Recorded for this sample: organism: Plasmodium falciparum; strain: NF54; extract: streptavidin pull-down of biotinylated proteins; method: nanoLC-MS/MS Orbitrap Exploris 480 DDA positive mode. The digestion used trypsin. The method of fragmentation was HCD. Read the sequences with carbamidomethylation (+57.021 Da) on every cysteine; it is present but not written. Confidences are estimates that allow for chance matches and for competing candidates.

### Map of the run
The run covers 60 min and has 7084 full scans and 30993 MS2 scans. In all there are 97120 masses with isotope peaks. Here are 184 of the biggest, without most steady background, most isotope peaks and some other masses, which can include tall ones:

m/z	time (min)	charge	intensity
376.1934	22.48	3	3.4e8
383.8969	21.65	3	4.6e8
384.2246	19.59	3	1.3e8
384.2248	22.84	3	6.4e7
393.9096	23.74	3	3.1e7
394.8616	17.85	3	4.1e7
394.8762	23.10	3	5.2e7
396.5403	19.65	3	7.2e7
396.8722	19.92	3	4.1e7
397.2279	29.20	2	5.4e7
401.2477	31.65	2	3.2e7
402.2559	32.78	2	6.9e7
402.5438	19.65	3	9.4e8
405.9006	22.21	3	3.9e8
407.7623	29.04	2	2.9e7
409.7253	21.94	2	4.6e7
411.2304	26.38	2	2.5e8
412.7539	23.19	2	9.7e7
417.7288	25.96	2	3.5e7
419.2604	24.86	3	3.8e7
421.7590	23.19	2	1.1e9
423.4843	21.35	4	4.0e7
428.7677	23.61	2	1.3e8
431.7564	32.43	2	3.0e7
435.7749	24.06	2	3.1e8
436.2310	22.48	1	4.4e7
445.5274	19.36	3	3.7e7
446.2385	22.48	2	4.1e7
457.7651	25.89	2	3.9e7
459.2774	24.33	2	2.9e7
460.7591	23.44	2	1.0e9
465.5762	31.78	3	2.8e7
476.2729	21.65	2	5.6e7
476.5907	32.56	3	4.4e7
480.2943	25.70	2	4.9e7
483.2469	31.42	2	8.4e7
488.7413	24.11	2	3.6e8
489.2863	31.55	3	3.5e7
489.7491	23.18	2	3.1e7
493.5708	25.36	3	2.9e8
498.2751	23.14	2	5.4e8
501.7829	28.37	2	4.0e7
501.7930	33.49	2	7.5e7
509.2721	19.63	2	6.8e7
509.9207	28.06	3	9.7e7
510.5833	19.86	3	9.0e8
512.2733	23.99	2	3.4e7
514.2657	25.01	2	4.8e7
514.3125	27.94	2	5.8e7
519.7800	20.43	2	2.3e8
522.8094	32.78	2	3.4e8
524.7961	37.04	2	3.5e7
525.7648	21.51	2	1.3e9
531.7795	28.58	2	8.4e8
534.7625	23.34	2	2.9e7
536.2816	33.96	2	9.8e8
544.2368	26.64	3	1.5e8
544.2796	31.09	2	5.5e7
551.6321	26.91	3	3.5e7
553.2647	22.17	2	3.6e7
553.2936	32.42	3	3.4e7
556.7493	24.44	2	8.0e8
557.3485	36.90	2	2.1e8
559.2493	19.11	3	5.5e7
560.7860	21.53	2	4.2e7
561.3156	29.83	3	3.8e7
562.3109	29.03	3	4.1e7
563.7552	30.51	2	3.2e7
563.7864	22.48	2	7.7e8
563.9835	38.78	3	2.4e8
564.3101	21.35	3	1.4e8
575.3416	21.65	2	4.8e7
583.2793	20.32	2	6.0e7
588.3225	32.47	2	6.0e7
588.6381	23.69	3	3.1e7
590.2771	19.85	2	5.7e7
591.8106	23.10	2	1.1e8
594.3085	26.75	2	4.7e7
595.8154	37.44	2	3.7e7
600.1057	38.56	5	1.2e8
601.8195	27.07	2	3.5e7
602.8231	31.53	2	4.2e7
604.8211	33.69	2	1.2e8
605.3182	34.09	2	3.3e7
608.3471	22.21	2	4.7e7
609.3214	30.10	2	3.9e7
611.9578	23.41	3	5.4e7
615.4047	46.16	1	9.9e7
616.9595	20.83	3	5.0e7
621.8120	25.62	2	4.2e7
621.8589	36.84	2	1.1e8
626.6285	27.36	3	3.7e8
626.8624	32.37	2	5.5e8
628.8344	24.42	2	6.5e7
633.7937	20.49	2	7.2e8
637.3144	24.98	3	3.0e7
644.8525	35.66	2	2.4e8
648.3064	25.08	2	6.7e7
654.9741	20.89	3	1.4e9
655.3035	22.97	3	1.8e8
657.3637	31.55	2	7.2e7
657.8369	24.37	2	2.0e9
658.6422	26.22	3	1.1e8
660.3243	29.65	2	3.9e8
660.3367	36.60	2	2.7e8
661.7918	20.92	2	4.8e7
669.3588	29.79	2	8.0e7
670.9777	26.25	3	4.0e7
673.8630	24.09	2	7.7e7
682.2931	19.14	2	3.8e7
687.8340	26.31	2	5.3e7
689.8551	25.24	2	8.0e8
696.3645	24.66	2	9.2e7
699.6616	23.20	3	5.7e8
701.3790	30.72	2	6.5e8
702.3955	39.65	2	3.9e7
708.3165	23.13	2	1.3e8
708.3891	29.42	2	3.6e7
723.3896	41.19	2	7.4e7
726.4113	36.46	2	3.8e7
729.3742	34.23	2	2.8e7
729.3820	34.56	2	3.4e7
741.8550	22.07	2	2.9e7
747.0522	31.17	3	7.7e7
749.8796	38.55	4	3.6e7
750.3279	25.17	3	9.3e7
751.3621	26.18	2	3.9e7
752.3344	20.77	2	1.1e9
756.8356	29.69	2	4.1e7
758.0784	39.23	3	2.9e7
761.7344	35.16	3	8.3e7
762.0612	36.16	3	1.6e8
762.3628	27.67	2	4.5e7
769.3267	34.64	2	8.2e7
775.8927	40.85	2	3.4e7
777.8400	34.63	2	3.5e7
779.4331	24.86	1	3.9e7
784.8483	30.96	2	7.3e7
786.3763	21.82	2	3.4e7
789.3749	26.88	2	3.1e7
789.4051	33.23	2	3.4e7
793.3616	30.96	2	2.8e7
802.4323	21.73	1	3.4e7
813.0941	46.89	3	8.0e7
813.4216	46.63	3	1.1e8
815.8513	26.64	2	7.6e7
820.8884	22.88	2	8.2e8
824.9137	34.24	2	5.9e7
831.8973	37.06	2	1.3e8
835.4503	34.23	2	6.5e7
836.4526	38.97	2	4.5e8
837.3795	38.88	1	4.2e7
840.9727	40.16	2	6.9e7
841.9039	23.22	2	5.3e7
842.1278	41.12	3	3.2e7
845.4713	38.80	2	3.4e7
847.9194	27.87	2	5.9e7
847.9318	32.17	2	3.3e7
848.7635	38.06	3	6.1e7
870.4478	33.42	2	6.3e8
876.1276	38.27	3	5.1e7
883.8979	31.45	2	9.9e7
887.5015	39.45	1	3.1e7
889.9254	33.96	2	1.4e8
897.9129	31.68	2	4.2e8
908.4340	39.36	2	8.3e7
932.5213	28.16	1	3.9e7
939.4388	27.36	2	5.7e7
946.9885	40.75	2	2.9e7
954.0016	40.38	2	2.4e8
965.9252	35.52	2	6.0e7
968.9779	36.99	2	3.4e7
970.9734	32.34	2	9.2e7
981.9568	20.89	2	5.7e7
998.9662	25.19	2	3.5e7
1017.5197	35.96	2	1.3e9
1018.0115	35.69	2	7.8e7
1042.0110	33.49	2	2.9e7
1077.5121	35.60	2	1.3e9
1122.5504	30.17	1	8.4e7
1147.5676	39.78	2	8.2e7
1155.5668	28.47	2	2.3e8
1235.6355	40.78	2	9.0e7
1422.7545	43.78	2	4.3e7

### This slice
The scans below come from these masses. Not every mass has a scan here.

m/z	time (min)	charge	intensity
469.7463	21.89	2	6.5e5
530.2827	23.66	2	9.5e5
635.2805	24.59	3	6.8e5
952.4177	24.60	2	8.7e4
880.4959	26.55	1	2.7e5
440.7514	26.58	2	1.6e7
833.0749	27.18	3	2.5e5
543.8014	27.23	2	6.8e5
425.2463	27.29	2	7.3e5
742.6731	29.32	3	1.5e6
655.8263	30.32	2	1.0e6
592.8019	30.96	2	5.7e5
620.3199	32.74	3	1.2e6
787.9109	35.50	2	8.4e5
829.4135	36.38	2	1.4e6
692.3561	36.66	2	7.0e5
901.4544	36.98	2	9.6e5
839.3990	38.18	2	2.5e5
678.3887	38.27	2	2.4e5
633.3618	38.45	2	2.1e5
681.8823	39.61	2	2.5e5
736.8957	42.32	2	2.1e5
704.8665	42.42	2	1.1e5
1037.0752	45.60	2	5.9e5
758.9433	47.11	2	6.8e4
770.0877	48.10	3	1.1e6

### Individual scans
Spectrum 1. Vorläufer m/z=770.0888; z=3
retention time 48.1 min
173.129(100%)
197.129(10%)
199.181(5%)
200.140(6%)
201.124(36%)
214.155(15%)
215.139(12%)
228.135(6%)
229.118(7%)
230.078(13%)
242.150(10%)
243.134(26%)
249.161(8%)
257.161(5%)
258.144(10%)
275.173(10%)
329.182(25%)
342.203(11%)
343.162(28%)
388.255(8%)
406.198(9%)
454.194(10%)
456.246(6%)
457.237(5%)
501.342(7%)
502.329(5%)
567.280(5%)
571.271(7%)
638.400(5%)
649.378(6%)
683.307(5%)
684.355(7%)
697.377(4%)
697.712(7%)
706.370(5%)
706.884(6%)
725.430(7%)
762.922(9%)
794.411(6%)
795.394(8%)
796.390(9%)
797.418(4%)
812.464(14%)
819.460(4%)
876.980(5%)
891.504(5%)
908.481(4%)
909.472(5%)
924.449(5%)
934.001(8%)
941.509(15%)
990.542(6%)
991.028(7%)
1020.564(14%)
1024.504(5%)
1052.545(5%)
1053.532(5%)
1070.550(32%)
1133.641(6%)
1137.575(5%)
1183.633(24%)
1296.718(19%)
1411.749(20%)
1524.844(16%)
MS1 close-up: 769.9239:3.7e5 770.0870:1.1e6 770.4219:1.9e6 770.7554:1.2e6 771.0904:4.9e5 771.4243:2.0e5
First choice: SLQINDILDLLEESSHLIQK
Assignment confidence: 99%
Lower-ranked matches: -
Fragment ions:
y2 275.17
y3 388.26
y4 501.34
y5 638.40
y6 725.43
y7 812.46
y8 941.51
y9 1070.55
y10 1183.63
y11 1296.72
y12 1411.75
y12^2 706.37
y13 1524.84
y13^2 762.92
y14^2 819.46
y15^2 876.98
y16^2 934.00
y17^2 990.54
b2 201.12
b3 329.18
y2-18 257.16
y2-17 258.14
y9-18 1052.55
y9-17 1053.53
y12-18^2 697.38
a2 173.13
int IN-28 200.14
int LQ-28 214.16
int LE-28 215.14
int IN 228.14
int DI 229.12
int ND 230.08
int LQ 242.15
int LE 243.13
int DIL 342.20
int IND 343.16
int INDI 456.25

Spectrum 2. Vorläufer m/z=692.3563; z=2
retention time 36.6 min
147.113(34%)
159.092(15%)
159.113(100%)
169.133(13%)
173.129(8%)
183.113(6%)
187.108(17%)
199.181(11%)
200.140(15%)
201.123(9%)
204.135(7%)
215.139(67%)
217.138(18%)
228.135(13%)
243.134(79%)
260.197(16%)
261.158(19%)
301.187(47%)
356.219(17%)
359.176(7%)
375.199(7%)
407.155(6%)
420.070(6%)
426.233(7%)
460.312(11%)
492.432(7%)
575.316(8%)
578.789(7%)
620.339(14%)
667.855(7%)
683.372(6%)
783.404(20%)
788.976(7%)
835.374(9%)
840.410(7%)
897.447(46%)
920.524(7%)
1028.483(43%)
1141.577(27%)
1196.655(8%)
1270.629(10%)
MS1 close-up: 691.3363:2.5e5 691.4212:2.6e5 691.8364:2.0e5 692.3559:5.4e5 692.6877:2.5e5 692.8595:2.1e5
First choice: LELMNYCSLLK
Assignment confidence: 99%
Lower-ranked matches: -
Fragment ions:
y1 147.11
y2 260.20
y4 460.31
y5 620.34
y6 783.40
y7 897.45
y8 1028.48
y9 1141.58
y10 1270.63
b2 243.13
b3 356.22
a2 215.14
int SL-28 173.13
int SL-18 183.11
int SL 201.12
int LMN 359.18

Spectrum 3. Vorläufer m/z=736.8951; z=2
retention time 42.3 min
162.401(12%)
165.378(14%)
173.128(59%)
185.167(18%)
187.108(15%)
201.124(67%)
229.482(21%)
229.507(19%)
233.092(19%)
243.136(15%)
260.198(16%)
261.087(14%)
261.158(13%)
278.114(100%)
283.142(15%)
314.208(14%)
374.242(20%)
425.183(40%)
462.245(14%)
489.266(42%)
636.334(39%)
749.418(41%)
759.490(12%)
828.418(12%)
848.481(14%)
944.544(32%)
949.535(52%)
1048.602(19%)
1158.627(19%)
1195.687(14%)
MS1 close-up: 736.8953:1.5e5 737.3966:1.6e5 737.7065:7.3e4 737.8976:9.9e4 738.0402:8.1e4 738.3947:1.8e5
First choice: YNFVTVLFN(+0.98)NLK
Assignment confidence: 85%
Lower-ranked matches: YNFVTVLFNN(+0.98)LK (confidence 15%)
These differ only in where the modification sits.
Fragment ions under the best match:
y2 260.20
y3 374.24
y4 489.27
y5 636.33
y6 749.42
y7 848.48
y8 949.54
y9 1048.60
b2 278.11
b3 425.18
b2-17 261.09
int VT-28 173.13
int VT 201.12
int LF 261.16
int TVL 314.21

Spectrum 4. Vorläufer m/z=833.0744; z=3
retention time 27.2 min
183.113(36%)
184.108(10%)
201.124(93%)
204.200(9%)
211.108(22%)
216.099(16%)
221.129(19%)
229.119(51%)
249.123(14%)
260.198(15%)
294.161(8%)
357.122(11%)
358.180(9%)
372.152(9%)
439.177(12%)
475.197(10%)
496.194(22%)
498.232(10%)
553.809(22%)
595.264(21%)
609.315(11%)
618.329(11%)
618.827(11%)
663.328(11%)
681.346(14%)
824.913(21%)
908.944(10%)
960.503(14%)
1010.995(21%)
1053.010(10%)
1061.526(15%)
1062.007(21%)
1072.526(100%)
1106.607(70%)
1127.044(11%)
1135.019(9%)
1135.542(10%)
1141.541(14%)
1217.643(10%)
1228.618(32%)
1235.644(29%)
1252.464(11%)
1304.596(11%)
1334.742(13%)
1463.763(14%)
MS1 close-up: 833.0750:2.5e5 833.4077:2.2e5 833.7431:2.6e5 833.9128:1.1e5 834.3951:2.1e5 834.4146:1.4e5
First choice: EVFTGEENQEVEPSIKEEYIK
Assignment confidence: 90%
Lower-ranked matches: -
Fragment ions:
y2 260.20
y5 681.35
y9 1106.61
y9^2 553.81
y10 1235.64
y10^2 618.33
y11 1334.74
y12 1463.76
y17^2 1011.00
y18^2 1061.53
b2 229.12
b16^2 908.94
y5-18 663.33
y10-18 1217.64
y10-18^2 609.32
y18-17^2 1053.01
b2-18 211.11
b3-18 358.18
a2 201.12
int FT-28 221.13
int FT 249.12
int ENQ 372.15
y10^2 iso1 618.83

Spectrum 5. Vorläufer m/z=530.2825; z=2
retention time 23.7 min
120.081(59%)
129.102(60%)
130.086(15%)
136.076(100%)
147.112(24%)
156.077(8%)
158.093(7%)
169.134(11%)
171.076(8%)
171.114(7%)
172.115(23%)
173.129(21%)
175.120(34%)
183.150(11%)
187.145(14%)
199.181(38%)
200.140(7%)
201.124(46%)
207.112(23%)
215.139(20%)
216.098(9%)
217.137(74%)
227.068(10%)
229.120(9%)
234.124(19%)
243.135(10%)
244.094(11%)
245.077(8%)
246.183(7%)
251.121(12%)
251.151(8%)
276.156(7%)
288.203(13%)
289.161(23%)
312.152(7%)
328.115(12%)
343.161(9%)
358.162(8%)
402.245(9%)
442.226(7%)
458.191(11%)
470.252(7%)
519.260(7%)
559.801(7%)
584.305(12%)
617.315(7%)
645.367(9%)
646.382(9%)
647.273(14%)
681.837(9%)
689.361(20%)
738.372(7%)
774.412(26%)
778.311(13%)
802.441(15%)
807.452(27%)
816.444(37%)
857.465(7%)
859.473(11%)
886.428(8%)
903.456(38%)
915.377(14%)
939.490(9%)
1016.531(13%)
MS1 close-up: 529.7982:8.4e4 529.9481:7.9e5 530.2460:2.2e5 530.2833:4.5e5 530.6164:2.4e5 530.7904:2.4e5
First choice: KDEERNIR
Assignment confidence: 90%
Lower-ranked matches: -
Fragment ions:
y1 175.12
y2 288.20
y3 402.25
y6 816.44
y1-17 158.09
Probable second peptide in the scan: ILEDTLEEDKNIR [z=3] - y5 645.37, y6 774.41, y7 903.46, y8 1016.53

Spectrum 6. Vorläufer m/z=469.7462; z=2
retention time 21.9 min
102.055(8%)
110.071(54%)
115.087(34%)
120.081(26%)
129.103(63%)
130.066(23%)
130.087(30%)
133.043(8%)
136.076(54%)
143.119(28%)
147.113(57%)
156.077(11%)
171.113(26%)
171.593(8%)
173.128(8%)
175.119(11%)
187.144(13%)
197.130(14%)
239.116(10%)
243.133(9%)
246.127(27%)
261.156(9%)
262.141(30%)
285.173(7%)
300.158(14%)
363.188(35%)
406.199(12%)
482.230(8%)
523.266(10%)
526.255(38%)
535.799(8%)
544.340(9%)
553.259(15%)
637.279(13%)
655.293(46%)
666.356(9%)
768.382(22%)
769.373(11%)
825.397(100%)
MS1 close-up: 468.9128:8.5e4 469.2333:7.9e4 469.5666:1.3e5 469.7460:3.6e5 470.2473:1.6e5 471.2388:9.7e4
First choice: LGIEYTDK
Assignment confidence: 99%
Lower-ranked matches: -
Fragment ions:
y1 147.11
y2 262.14
y3 363.19
y4 526.26
y5 655.29
y6 768.38
y7 825.40
b2 171.11
y1-18 129.10
y1-17 130.09
y5-18 637.28
a2 143.12
int IE 243.13
int GIE 300.16
int IEY 406.20
immonium E 102.06
immonium Y 136.08

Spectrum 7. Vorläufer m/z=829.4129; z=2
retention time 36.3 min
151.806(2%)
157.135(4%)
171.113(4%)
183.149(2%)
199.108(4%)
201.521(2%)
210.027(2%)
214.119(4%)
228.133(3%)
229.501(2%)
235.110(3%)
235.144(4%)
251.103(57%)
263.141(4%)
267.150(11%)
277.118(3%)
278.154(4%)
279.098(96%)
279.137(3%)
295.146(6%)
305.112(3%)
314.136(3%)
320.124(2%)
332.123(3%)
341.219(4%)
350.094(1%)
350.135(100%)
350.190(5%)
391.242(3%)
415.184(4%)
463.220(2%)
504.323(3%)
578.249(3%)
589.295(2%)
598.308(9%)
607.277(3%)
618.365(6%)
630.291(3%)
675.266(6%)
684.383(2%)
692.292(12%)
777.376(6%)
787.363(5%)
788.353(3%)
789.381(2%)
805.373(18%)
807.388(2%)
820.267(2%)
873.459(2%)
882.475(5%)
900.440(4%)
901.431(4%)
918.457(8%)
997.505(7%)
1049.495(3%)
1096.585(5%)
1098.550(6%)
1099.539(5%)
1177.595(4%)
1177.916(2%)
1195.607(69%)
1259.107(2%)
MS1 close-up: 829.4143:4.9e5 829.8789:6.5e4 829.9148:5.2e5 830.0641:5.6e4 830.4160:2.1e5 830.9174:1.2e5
First choice: DYAIPTDTYNILMK
Assignment confidence: 99%
Lower-ranked matches: -
Fragment ions:
y2 278.15
y3 391.24
y4 504.32
y5 618.37
y7 882.48
y8 997.51
y9 1098.55
y10 1195.61
y10^2 598.31
b2 279.10
b3 350.14
b4 463.22
y10-18 1177.60
y10-18^2 589.30
b3-18 332.12
a2 251.10
int PT-28 171.11
int PT 199.11
int NI 228.13
int YA 235.11
int PTD 314.14
int NIL 341.22
int PTDT 415.18
int PTDTY 578.25
int PTDTYN 692.29

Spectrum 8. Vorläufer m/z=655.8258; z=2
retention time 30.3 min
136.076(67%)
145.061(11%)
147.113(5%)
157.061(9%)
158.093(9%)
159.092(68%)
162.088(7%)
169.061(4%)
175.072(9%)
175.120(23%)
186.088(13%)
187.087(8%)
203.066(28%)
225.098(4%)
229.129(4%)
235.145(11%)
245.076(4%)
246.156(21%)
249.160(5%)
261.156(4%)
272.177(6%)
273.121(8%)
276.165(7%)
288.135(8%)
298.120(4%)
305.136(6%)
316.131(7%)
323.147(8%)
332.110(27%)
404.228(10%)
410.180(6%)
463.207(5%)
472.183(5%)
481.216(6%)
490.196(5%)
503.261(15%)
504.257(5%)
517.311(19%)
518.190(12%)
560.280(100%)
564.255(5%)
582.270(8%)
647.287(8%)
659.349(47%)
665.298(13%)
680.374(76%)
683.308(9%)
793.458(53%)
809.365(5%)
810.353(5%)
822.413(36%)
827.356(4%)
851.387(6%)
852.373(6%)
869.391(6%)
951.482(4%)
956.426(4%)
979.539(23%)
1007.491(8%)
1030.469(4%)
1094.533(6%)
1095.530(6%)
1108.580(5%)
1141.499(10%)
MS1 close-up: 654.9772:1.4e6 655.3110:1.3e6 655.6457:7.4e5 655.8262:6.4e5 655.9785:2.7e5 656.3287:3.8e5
First choice: SDEWIYLQTR
Assignment confidence: 99%
Lower-ranked matches: -
Fragment ions:
y1 175.12
y2 276.17
y3 404.23
y4 517.31
y5 680.37
y6 793.46
y7 979.54
y8 1108.58
b2 203.07
b3 332.11
b4 518.19
y1-17 158.09
a2 175.07
a4 490.20
int DE 245.08
int EW-28 288.14
int EW-18 298.12
int EW 316.13
immonium Y 136.08
immonium W 159.09
Probable second peptide in the scan: NAHSATTWSGQYVGGAEAR [z=3] - b2 186.09, y2 246.16, b3 323.15, b4 410.18, b5 481.22, y5 503.26, y6 560.28, y7 659.35, b7 683.31, y8 822.41, b8 869.39, b9 956.43, y10 1007.49, y11 1094.53, b11 1141.50

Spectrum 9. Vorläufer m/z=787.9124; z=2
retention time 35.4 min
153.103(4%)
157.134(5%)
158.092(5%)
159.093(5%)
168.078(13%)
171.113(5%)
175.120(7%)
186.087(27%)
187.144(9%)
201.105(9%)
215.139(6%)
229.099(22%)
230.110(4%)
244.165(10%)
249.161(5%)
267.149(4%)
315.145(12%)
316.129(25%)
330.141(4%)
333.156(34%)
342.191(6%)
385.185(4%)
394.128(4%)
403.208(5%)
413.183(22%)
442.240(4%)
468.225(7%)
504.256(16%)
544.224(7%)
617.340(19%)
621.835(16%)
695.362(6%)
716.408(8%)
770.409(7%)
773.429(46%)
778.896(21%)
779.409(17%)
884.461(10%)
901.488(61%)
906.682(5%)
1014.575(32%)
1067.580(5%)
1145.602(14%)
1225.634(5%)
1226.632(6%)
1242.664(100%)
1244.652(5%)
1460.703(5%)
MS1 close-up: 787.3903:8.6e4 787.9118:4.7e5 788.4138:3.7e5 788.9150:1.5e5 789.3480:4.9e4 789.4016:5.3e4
First choice: QGFPMIQGVLTNNR
Assignment confidence: 99%
Lower-ranked matches: -
Fragment ions:
y1 175.12
y3 403.21
y4 504.26
y5 617.34
y6 716.41
y7 773.43
y8 901.49
y9 1014.58
y10 1145.60
y11 1242.66
y11^2 621.84
y12^2 695.36
b2 186.09
b3 333.16
y8-17 884.46
y8-18^2 442.24
y11-17 1225.63
b2-18 168.08
b3-18 315.15
b3-17 316.13
b4-17 413.18
b5-17 544.22
a2 158.09
parent-18^2 778.90
parent-17^2 779.41
int LT-28 187.14
int PM-28 201.11
int LT 215.14
int PM 229.10
int TNN 330.14
y11-17 iso1 1226.63

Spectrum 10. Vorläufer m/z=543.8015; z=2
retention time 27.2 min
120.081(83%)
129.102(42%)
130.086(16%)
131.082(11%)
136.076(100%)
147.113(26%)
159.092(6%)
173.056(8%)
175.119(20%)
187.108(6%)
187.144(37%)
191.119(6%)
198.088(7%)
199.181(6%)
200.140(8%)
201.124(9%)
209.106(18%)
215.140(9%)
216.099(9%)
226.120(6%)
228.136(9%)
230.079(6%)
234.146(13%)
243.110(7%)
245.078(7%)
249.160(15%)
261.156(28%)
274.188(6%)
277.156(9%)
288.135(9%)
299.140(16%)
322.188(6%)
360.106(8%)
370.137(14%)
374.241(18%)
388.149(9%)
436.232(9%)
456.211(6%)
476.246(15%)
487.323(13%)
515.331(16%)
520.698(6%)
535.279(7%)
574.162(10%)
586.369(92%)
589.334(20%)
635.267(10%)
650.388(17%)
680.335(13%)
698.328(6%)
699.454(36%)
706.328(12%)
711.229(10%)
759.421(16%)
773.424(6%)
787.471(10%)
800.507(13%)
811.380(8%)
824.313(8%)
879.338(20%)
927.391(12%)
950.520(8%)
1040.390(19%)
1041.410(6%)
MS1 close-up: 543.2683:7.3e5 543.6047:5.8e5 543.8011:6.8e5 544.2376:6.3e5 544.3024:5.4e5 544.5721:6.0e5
First choice: GDNTIAQLVR
Assignment confidence: 99%
Lower-ranked matches: -
Fragment ions:
y1 175.12
y2 274.19
y4 515.33
y5 586.37
y6 699.45
y7 800.51
b2 173.06
b4 388.15
b4-18 370.14
Probable second peptide in the scan: KEDFDEDVYIINK [z=3] - y1 147.11, y2 261.16, y3 374.24, y4 487.32, b5 635.27, y5 650.39, b7 879.34

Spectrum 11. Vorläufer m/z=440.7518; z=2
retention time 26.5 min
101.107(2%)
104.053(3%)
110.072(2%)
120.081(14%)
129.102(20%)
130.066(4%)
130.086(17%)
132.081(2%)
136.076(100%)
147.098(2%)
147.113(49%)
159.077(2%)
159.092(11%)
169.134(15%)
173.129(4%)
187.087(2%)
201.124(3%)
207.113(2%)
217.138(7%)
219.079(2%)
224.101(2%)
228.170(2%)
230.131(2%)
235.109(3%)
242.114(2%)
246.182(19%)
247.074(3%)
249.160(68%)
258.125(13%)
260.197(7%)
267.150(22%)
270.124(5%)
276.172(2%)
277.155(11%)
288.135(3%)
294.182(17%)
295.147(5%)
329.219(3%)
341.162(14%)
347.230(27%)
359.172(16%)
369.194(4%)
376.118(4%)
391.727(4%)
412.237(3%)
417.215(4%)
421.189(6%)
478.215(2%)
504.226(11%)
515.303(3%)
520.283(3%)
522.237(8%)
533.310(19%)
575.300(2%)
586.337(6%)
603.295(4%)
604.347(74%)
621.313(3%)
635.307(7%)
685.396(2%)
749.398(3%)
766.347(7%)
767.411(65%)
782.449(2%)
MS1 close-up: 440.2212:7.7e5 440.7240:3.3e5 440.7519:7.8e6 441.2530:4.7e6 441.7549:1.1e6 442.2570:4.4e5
First choice: IYAWTVK
Assignment confidence: 99%
Lower-ranked matches: -
Fragment ions:
y1 147.11
y2 246.18
y3 347.23
y4 533.31
y5 604.35
y6 767.41
b2 277.16
y1-18 129.10
y1-17 130.09
y2-18 228.17
y3-18 329.22
y4-18 515.30
y5-18 586.34
y6-18 749.40
a2 249.16
int TV-28 173.13
int TV 201.12
int YA-28 207.11
int AW-28 230.13
int YA 235.11
int AW 258.13
int WT-18 270.12
int WT 288.14
int AWT-18 341.16
int AWT 359.17
int YAW 421.19
int YAWT 522.24
immonium K 101.11
immonium Y 136.08
immonium W 159.09

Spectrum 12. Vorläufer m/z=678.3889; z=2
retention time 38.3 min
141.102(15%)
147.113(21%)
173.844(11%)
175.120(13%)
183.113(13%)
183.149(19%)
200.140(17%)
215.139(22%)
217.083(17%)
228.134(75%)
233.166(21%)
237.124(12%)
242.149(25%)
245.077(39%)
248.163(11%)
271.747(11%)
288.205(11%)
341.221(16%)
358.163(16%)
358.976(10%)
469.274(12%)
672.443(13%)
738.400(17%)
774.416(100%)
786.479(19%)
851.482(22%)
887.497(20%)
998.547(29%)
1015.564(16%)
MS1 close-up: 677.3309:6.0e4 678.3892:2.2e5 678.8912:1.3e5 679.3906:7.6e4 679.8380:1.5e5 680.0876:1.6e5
First choice: INIQIPWSSLGK
Assignment confidence: 90%
Lower-ranked matches: -
Fragment ions:
y1 147.11
y7 774.42
y8 887.50
y9 1015.56
b2 228.13
b3 341.22
b4 469.27
y9-17 998.55
a2 200.14
int IQ 242.15

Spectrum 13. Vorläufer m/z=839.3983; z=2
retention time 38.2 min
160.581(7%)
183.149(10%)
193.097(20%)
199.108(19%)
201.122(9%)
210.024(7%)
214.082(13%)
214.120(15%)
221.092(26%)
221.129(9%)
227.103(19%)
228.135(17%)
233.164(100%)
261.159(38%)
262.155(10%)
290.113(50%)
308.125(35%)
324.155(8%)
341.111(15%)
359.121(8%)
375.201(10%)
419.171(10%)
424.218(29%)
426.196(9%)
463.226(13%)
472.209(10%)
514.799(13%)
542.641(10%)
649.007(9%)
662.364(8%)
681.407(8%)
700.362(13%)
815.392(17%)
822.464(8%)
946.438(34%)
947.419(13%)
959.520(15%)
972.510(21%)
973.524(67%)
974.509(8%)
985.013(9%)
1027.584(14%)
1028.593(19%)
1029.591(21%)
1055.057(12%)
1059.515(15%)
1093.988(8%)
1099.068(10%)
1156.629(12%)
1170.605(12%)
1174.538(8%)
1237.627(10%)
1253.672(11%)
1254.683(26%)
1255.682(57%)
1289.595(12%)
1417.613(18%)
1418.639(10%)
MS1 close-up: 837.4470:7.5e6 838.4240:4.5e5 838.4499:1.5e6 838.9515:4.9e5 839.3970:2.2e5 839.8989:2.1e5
First choice: FLENDIMDYINYK
Assignment confidence: 99%
Lower-ranked matches: -
Fragment ions:
y3 424.22
y5 700.36
y6 815.39
y7 946.44
y8 1059.52
y9 1174.54
y11 1417.61
b2 261.16
a2 233.16
int END 359.12

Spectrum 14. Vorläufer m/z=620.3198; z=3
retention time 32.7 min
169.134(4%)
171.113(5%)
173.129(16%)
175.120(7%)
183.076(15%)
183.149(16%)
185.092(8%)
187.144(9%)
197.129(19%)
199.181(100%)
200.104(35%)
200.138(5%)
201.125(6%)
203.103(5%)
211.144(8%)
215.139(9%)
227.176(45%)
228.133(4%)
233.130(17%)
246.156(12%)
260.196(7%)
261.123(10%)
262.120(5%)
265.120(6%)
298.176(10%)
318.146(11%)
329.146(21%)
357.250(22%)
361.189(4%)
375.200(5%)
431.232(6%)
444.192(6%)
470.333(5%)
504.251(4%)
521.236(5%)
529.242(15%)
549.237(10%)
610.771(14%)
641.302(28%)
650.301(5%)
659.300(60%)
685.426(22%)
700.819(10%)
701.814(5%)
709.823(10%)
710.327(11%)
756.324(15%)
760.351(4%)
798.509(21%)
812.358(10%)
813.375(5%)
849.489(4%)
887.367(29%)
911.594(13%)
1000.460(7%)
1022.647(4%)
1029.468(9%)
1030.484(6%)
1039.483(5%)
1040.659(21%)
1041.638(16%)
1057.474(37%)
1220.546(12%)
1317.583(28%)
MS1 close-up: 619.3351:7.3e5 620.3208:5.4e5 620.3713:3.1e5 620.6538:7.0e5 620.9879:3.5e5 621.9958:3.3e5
First choice: LILTTPYGIMDHEEAR
Assignment confidence: 99%
Lower-ranked matches: -
Fragment ions:
y1 175.12
y2 246.16
y3 375.20
y4 504.25
y5 641.30
y6 756.32
y7 887.37
y7^2 444.19
y8 1000.46
y9 1057.47
y9^2 529.24
y10 1220.55
y10^2 610.77
y11 1317.58
y11^2 659.30
y12^2 709.82
y13^2 760.35
b2 227.18
y9-18 1039.48
y11-18^2 650.30
y12-18^2 700.82
a2 199.18
int GI 171.11
int TT-18 185.09
int LT-28 187.14
int LT-18 197.13
int TT 203.10
int LT 215.14
int PY-28 233.13
int PY 261.12
int PYG 318.15
int PYGI 431.23
y12^2 iso1 710.33

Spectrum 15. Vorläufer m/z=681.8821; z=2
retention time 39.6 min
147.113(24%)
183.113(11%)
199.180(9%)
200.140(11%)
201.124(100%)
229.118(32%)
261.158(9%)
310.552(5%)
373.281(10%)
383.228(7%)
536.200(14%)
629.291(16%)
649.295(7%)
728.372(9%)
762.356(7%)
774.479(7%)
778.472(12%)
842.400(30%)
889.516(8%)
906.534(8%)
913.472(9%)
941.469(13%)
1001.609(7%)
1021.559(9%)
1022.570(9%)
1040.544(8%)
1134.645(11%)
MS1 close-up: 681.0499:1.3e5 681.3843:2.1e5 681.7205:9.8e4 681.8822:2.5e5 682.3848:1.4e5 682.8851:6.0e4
First choice: DILDQYEILIK
Assignment confidence: 99%
Lower-ranked matches: -
Fragment ions:
y1 147.11
y3 373.28
y6 778.47
y7 906.53
y8 1021.56
y9 1134.65
b2 229.12
a2 201.12
int DQYE 536.20
y8 iso1 1022.57
Probable second peptide in the scan: LRDEDVNVVNLSISLLNK [z=3] - y2 261.16, b5 629.29, b7 842.40, b8 941.47, b9 1040.54

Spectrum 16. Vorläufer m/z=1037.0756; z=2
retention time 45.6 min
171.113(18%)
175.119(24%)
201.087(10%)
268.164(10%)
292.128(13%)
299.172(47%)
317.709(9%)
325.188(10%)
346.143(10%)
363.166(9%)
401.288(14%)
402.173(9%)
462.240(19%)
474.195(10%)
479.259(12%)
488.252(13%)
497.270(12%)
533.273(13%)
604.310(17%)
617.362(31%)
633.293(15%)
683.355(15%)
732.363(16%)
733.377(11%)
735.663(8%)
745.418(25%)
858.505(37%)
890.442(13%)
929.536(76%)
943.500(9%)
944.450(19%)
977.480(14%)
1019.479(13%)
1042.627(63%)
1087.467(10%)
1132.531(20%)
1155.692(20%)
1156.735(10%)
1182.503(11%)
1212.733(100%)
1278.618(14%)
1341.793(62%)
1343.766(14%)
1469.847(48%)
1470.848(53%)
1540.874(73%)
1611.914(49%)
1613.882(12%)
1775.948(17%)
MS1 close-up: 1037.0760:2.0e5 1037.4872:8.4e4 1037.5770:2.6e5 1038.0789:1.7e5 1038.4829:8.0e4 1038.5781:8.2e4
First choice: GLQYAAQEGLLALQSELLR
Assignment confidence: 99%
Lower-ranked matches: -
Fragment ions:
y1 175.12
y3 401.29
y5 617.36
y6 745.42
y7 858.51
y8 929.54
y9 1042.63
y11 1212.73
y13 1469.85
y14 1540.87
y15 1611.91
b2 171.11
b3 299.17
b4 462.24
b5 533.27
b6 604.31
b7 732.36
y17-17^2 943.50
int QY 292.13
int QYA 363.17
y13 iso1 1470.85

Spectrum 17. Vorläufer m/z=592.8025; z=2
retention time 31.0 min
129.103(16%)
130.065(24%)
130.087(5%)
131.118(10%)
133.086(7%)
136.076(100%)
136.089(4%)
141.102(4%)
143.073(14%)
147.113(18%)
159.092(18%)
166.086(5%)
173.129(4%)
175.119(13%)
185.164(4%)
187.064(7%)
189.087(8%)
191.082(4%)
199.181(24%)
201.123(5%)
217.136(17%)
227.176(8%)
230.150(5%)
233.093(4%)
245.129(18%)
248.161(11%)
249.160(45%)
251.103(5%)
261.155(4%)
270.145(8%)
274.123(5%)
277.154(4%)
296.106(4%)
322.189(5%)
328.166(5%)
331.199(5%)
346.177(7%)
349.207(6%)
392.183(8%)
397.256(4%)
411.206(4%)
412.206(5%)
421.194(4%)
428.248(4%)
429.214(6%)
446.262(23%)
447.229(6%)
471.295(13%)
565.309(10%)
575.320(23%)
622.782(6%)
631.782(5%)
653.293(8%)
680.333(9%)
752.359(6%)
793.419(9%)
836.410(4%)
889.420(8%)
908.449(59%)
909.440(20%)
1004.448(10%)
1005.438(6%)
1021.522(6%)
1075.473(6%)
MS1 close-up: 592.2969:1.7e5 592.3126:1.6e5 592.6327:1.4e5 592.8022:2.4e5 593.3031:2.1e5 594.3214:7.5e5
First choice: YIDIDNLYR
Assignment confidence: 99%
Lower-ranked matches: -
Fragment ions:
y1 175.12
y4 565.31
y5 680.33
y6 793.42
y7 908.45
y8 1021.52
b2 277.15
b3 392.18
a2 249.16
immonium Y 136.08

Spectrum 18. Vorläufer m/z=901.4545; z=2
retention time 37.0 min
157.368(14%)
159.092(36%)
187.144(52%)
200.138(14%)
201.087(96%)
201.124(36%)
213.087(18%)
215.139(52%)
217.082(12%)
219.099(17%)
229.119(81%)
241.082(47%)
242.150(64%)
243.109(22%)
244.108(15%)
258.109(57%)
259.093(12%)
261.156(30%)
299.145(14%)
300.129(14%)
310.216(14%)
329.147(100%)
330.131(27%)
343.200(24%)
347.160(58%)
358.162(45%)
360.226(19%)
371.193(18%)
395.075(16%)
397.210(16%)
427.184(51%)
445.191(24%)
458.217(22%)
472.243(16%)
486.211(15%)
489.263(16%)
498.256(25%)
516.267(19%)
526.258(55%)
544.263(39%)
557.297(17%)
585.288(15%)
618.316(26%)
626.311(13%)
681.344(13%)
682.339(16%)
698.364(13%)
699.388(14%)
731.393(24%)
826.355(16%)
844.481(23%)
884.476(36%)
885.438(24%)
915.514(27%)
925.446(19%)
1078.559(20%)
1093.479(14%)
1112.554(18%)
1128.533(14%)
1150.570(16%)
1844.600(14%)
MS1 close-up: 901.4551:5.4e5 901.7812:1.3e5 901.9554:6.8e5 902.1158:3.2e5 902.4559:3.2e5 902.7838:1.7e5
First choice: VEESVVNQGWITLQEA
Assignment confidence: 99%
Lower-ranked matches: -
Fragment ions:
y2 219.10
y3 347.16
b2 229.12
b3 358.16
b4 445.19
b5 544.26
b8 885.44
b10 1128.53
y2-18 201.09
y3-18 329.15
y3-17 330.13
b4-18 427.18
b5-18 526.26
a2 201.12
a5 516.27
int IT-28 187.14
int IT 215.14
int ES 217.08
int EE-18 241.08
int LQ 242.15
int NQ 243.11
int GW 244.11
int QE 258.11
int EE 259.09
int NQG 300.13
int TLQ 343.20
int LQE 371.19
int TLQE 472.24
int NQGW 486.21
immonium W 159.09

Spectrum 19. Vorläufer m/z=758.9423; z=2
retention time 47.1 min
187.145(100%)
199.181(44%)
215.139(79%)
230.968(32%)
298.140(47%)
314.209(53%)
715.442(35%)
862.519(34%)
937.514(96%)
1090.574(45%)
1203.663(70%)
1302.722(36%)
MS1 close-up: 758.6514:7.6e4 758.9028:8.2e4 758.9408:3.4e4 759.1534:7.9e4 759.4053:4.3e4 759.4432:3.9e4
First choice: TLVINNFLNDLLK
Assignment confidence: 90%
Lower-ranked matches: -
Fragment ions:
y6 715.44
y7 862.52
y9 1090.57
y10 1203.66
y11 1302.72
b2 215.14
b3 314.21
a2 187.15

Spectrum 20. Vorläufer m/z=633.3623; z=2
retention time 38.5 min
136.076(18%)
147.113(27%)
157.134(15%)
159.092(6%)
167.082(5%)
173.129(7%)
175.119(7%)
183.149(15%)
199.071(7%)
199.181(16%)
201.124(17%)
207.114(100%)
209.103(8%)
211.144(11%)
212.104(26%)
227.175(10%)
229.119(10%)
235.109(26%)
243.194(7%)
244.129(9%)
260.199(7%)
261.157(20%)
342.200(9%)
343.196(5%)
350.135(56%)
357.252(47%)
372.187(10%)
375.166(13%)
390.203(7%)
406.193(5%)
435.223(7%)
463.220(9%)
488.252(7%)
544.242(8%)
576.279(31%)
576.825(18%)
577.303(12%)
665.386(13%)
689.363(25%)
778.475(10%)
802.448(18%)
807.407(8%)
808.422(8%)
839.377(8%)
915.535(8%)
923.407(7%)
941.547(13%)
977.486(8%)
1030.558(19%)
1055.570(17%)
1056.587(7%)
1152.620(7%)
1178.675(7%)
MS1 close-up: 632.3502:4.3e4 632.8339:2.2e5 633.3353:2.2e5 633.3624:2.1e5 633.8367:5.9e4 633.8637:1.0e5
First choice: LPNYILEYIK
Assignment confidence: 99%
Lower-ranked matches: -
Fragment ions:
y1 147.11
y2 260.20
y5 665.39
y6 778.48
y7 941.55
y8 1055.57
y9 1152.62
y9^2 576.83
b2 211.14
b4 488.25
a2 183.15
int PNY 375.17
immonium Y 136.08

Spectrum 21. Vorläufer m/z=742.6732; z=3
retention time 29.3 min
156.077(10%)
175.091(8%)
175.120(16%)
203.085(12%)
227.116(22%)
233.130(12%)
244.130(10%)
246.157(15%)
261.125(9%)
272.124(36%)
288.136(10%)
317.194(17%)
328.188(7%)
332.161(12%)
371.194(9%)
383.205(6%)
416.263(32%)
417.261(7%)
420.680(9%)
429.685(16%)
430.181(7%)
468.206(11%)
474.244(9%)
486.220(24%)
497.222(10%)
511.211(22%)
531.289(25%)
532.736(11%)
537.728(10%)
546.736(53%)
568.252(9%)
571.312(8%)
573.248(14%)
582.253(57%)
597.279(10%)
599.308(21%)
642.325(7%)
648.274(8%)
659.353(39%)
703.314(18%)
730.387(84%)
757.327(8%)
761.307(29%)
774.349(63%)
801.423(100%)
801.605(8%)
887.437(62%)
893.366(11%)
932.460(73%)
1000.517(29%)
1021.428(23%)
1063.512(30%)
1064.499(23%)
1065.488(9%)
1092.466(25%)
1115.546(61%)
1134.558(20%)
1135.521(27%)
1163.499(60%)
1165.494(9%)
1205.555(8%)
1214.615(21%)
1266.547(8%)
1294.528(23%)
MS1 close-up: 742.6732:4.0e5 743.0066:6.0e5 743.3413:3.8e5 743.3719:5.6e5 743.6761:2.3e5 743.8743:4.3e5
First choice: ADRDESSPYAAMMAAQDVAAR
Assignment confidence: 99%
Lower-ranked matches: -
Fragment ions:
y1 175.12
y2 246.16
y3 317.19
y4 416.26
y5 531.29
y6 659.35
y7 730.39
y8 801.42
y9 932.46
y10 1063.51
y11 1134.56
b7 761.31
b8^2 429.69
b9 1021.43
b9^2 511.21
b10 1092.47
b10^2 546.74
b11 1163.50
b11^2 582.25
b12 1294.53
y6-17 642.33
b8-18^2 420.68
b10-18^2 537.73
b11-18^2 573.25
a12 1266.55
int AM-28 175.09
int AM 203.09
int PY-28 233.13
int PY 261.13
int SSP 272.12
int PYA 332.16

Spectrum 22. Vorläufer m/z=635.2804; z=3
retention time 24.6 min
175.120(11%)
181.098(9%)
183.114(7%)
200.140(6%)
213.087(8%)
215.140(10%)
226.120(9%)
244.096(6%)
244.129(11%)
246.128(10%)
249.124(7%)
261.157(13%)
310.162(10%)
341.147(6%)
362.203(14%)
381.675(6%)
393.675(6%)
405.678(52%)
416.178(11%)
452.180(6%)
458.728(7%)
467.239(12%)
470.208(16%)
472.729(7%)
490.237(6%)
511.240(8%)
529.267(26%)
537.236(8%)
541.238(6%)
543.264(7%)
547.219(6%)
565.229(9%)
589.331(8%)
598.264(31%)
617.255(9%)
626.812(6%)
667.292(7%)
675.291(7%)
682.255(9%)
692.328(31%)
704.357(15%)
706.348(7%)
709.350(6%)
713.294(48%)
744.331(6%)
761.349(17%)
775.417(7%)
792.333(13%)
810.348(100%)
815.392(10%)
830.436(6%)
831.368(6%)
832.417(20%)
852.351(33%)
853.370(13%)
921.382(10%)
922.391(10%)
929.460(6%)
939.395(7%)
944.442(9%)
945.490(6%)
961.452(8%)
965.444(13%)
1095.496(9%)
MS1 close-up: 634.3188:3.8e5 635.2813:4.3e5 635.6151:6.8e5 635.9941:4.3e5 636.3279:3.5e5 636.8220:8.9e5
First choice: DKGDIYCIEPN(+0.98)GACYK
Assignment confidence: 99%
Lower-ranked matches: -
Fragment ions:
y3 470.21
y4 541.24
y5 598.26
y6 713.29
y7 810.35
y7^2 405.68
y8 939.40
b2 244.13
b4 416.18
b5 529.27
b6 692.33
b7 852.35
b8 965.44
y8-18 921.38
b2-18 226.12
b6-17 675.29
int PN(+0.98) 213.09
int N(+0.98)GA 244.10
int PN(+0.98)GA 341.15
y8-18 iso1 922.39

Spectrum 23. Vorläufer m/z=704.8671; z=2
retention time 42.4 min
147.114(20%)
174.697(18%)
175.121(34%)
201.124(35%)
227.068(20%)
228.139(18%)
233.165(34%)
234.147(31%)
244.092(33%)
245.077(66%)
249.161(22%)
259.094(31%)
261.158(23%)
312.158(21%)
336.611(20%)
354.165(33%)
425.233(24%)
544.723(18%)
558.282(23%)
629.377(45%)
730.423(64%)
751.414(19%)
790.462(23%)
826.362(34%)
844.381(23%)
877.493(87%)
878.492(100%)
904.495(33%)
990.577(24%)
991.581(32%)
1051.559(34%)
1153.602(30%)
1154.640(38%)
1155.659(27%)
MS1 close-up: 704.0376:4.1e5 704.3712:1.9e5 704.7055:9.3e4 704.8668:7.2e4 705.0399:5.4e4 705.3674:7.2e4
First choice: EDIFDTLDLISK
Assignment confidence: 80%
Lower-ranked matches: -
Fragment ions:
y1 147.11
y2 234.15
y8 904.50
y9 1051.56
b2 245.08
b2-18 227.07

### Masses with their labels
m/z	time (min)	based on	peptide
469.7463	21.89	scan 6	LGIEYTDK
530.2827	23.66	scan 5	KDEERNIR
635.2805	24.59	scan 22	DKGDIYCIEPN(+0.98)GACYK
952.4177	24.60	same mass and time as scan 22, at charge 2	DKGDIYCIEPN(+0.98)GACYK
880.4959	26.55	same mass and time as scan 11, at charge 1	IYAWTVK
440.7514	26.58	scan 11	IYAWTVK
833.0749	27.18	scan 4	EVFTGEENQEVEPSIKEEYIK
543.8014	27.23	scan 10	GDNTIAQLVR
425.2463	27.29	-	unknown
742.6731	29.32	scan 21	ADRDESSPYAAMMAAQDVAAR
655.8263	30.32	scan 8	SDEWIYLQTR
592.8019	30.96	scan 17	YIDIDNLYR
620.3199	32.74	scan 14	LILTTPYGIMDHEEAR
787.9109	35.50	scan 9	QGFPMIQGVLTNNR
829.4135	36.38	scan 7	DYAIPTDTYNILMK
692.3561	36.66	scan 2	LELMNYCSLLK
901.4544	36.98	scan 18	VEESVVNQGWITLQEA
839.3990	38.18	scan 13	FLENDIMDYINYK
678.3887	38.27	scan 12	INIQIPWSSLGK
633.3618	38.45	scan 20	LPNYILEYIK
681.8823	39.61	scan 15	DILDQYEILIK
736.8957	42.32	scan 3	YNFVTVLFN(+0.98)NLK (site uncertain)
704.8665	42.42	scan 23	EDIFDTLDLISK (uncertain)
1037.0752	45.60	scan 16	GLQYAAQEGLLALQSELLR
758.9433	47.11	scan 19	TLVINNFLNDLLK
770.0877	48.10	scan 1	SLQINDILDLLEESSHLIQK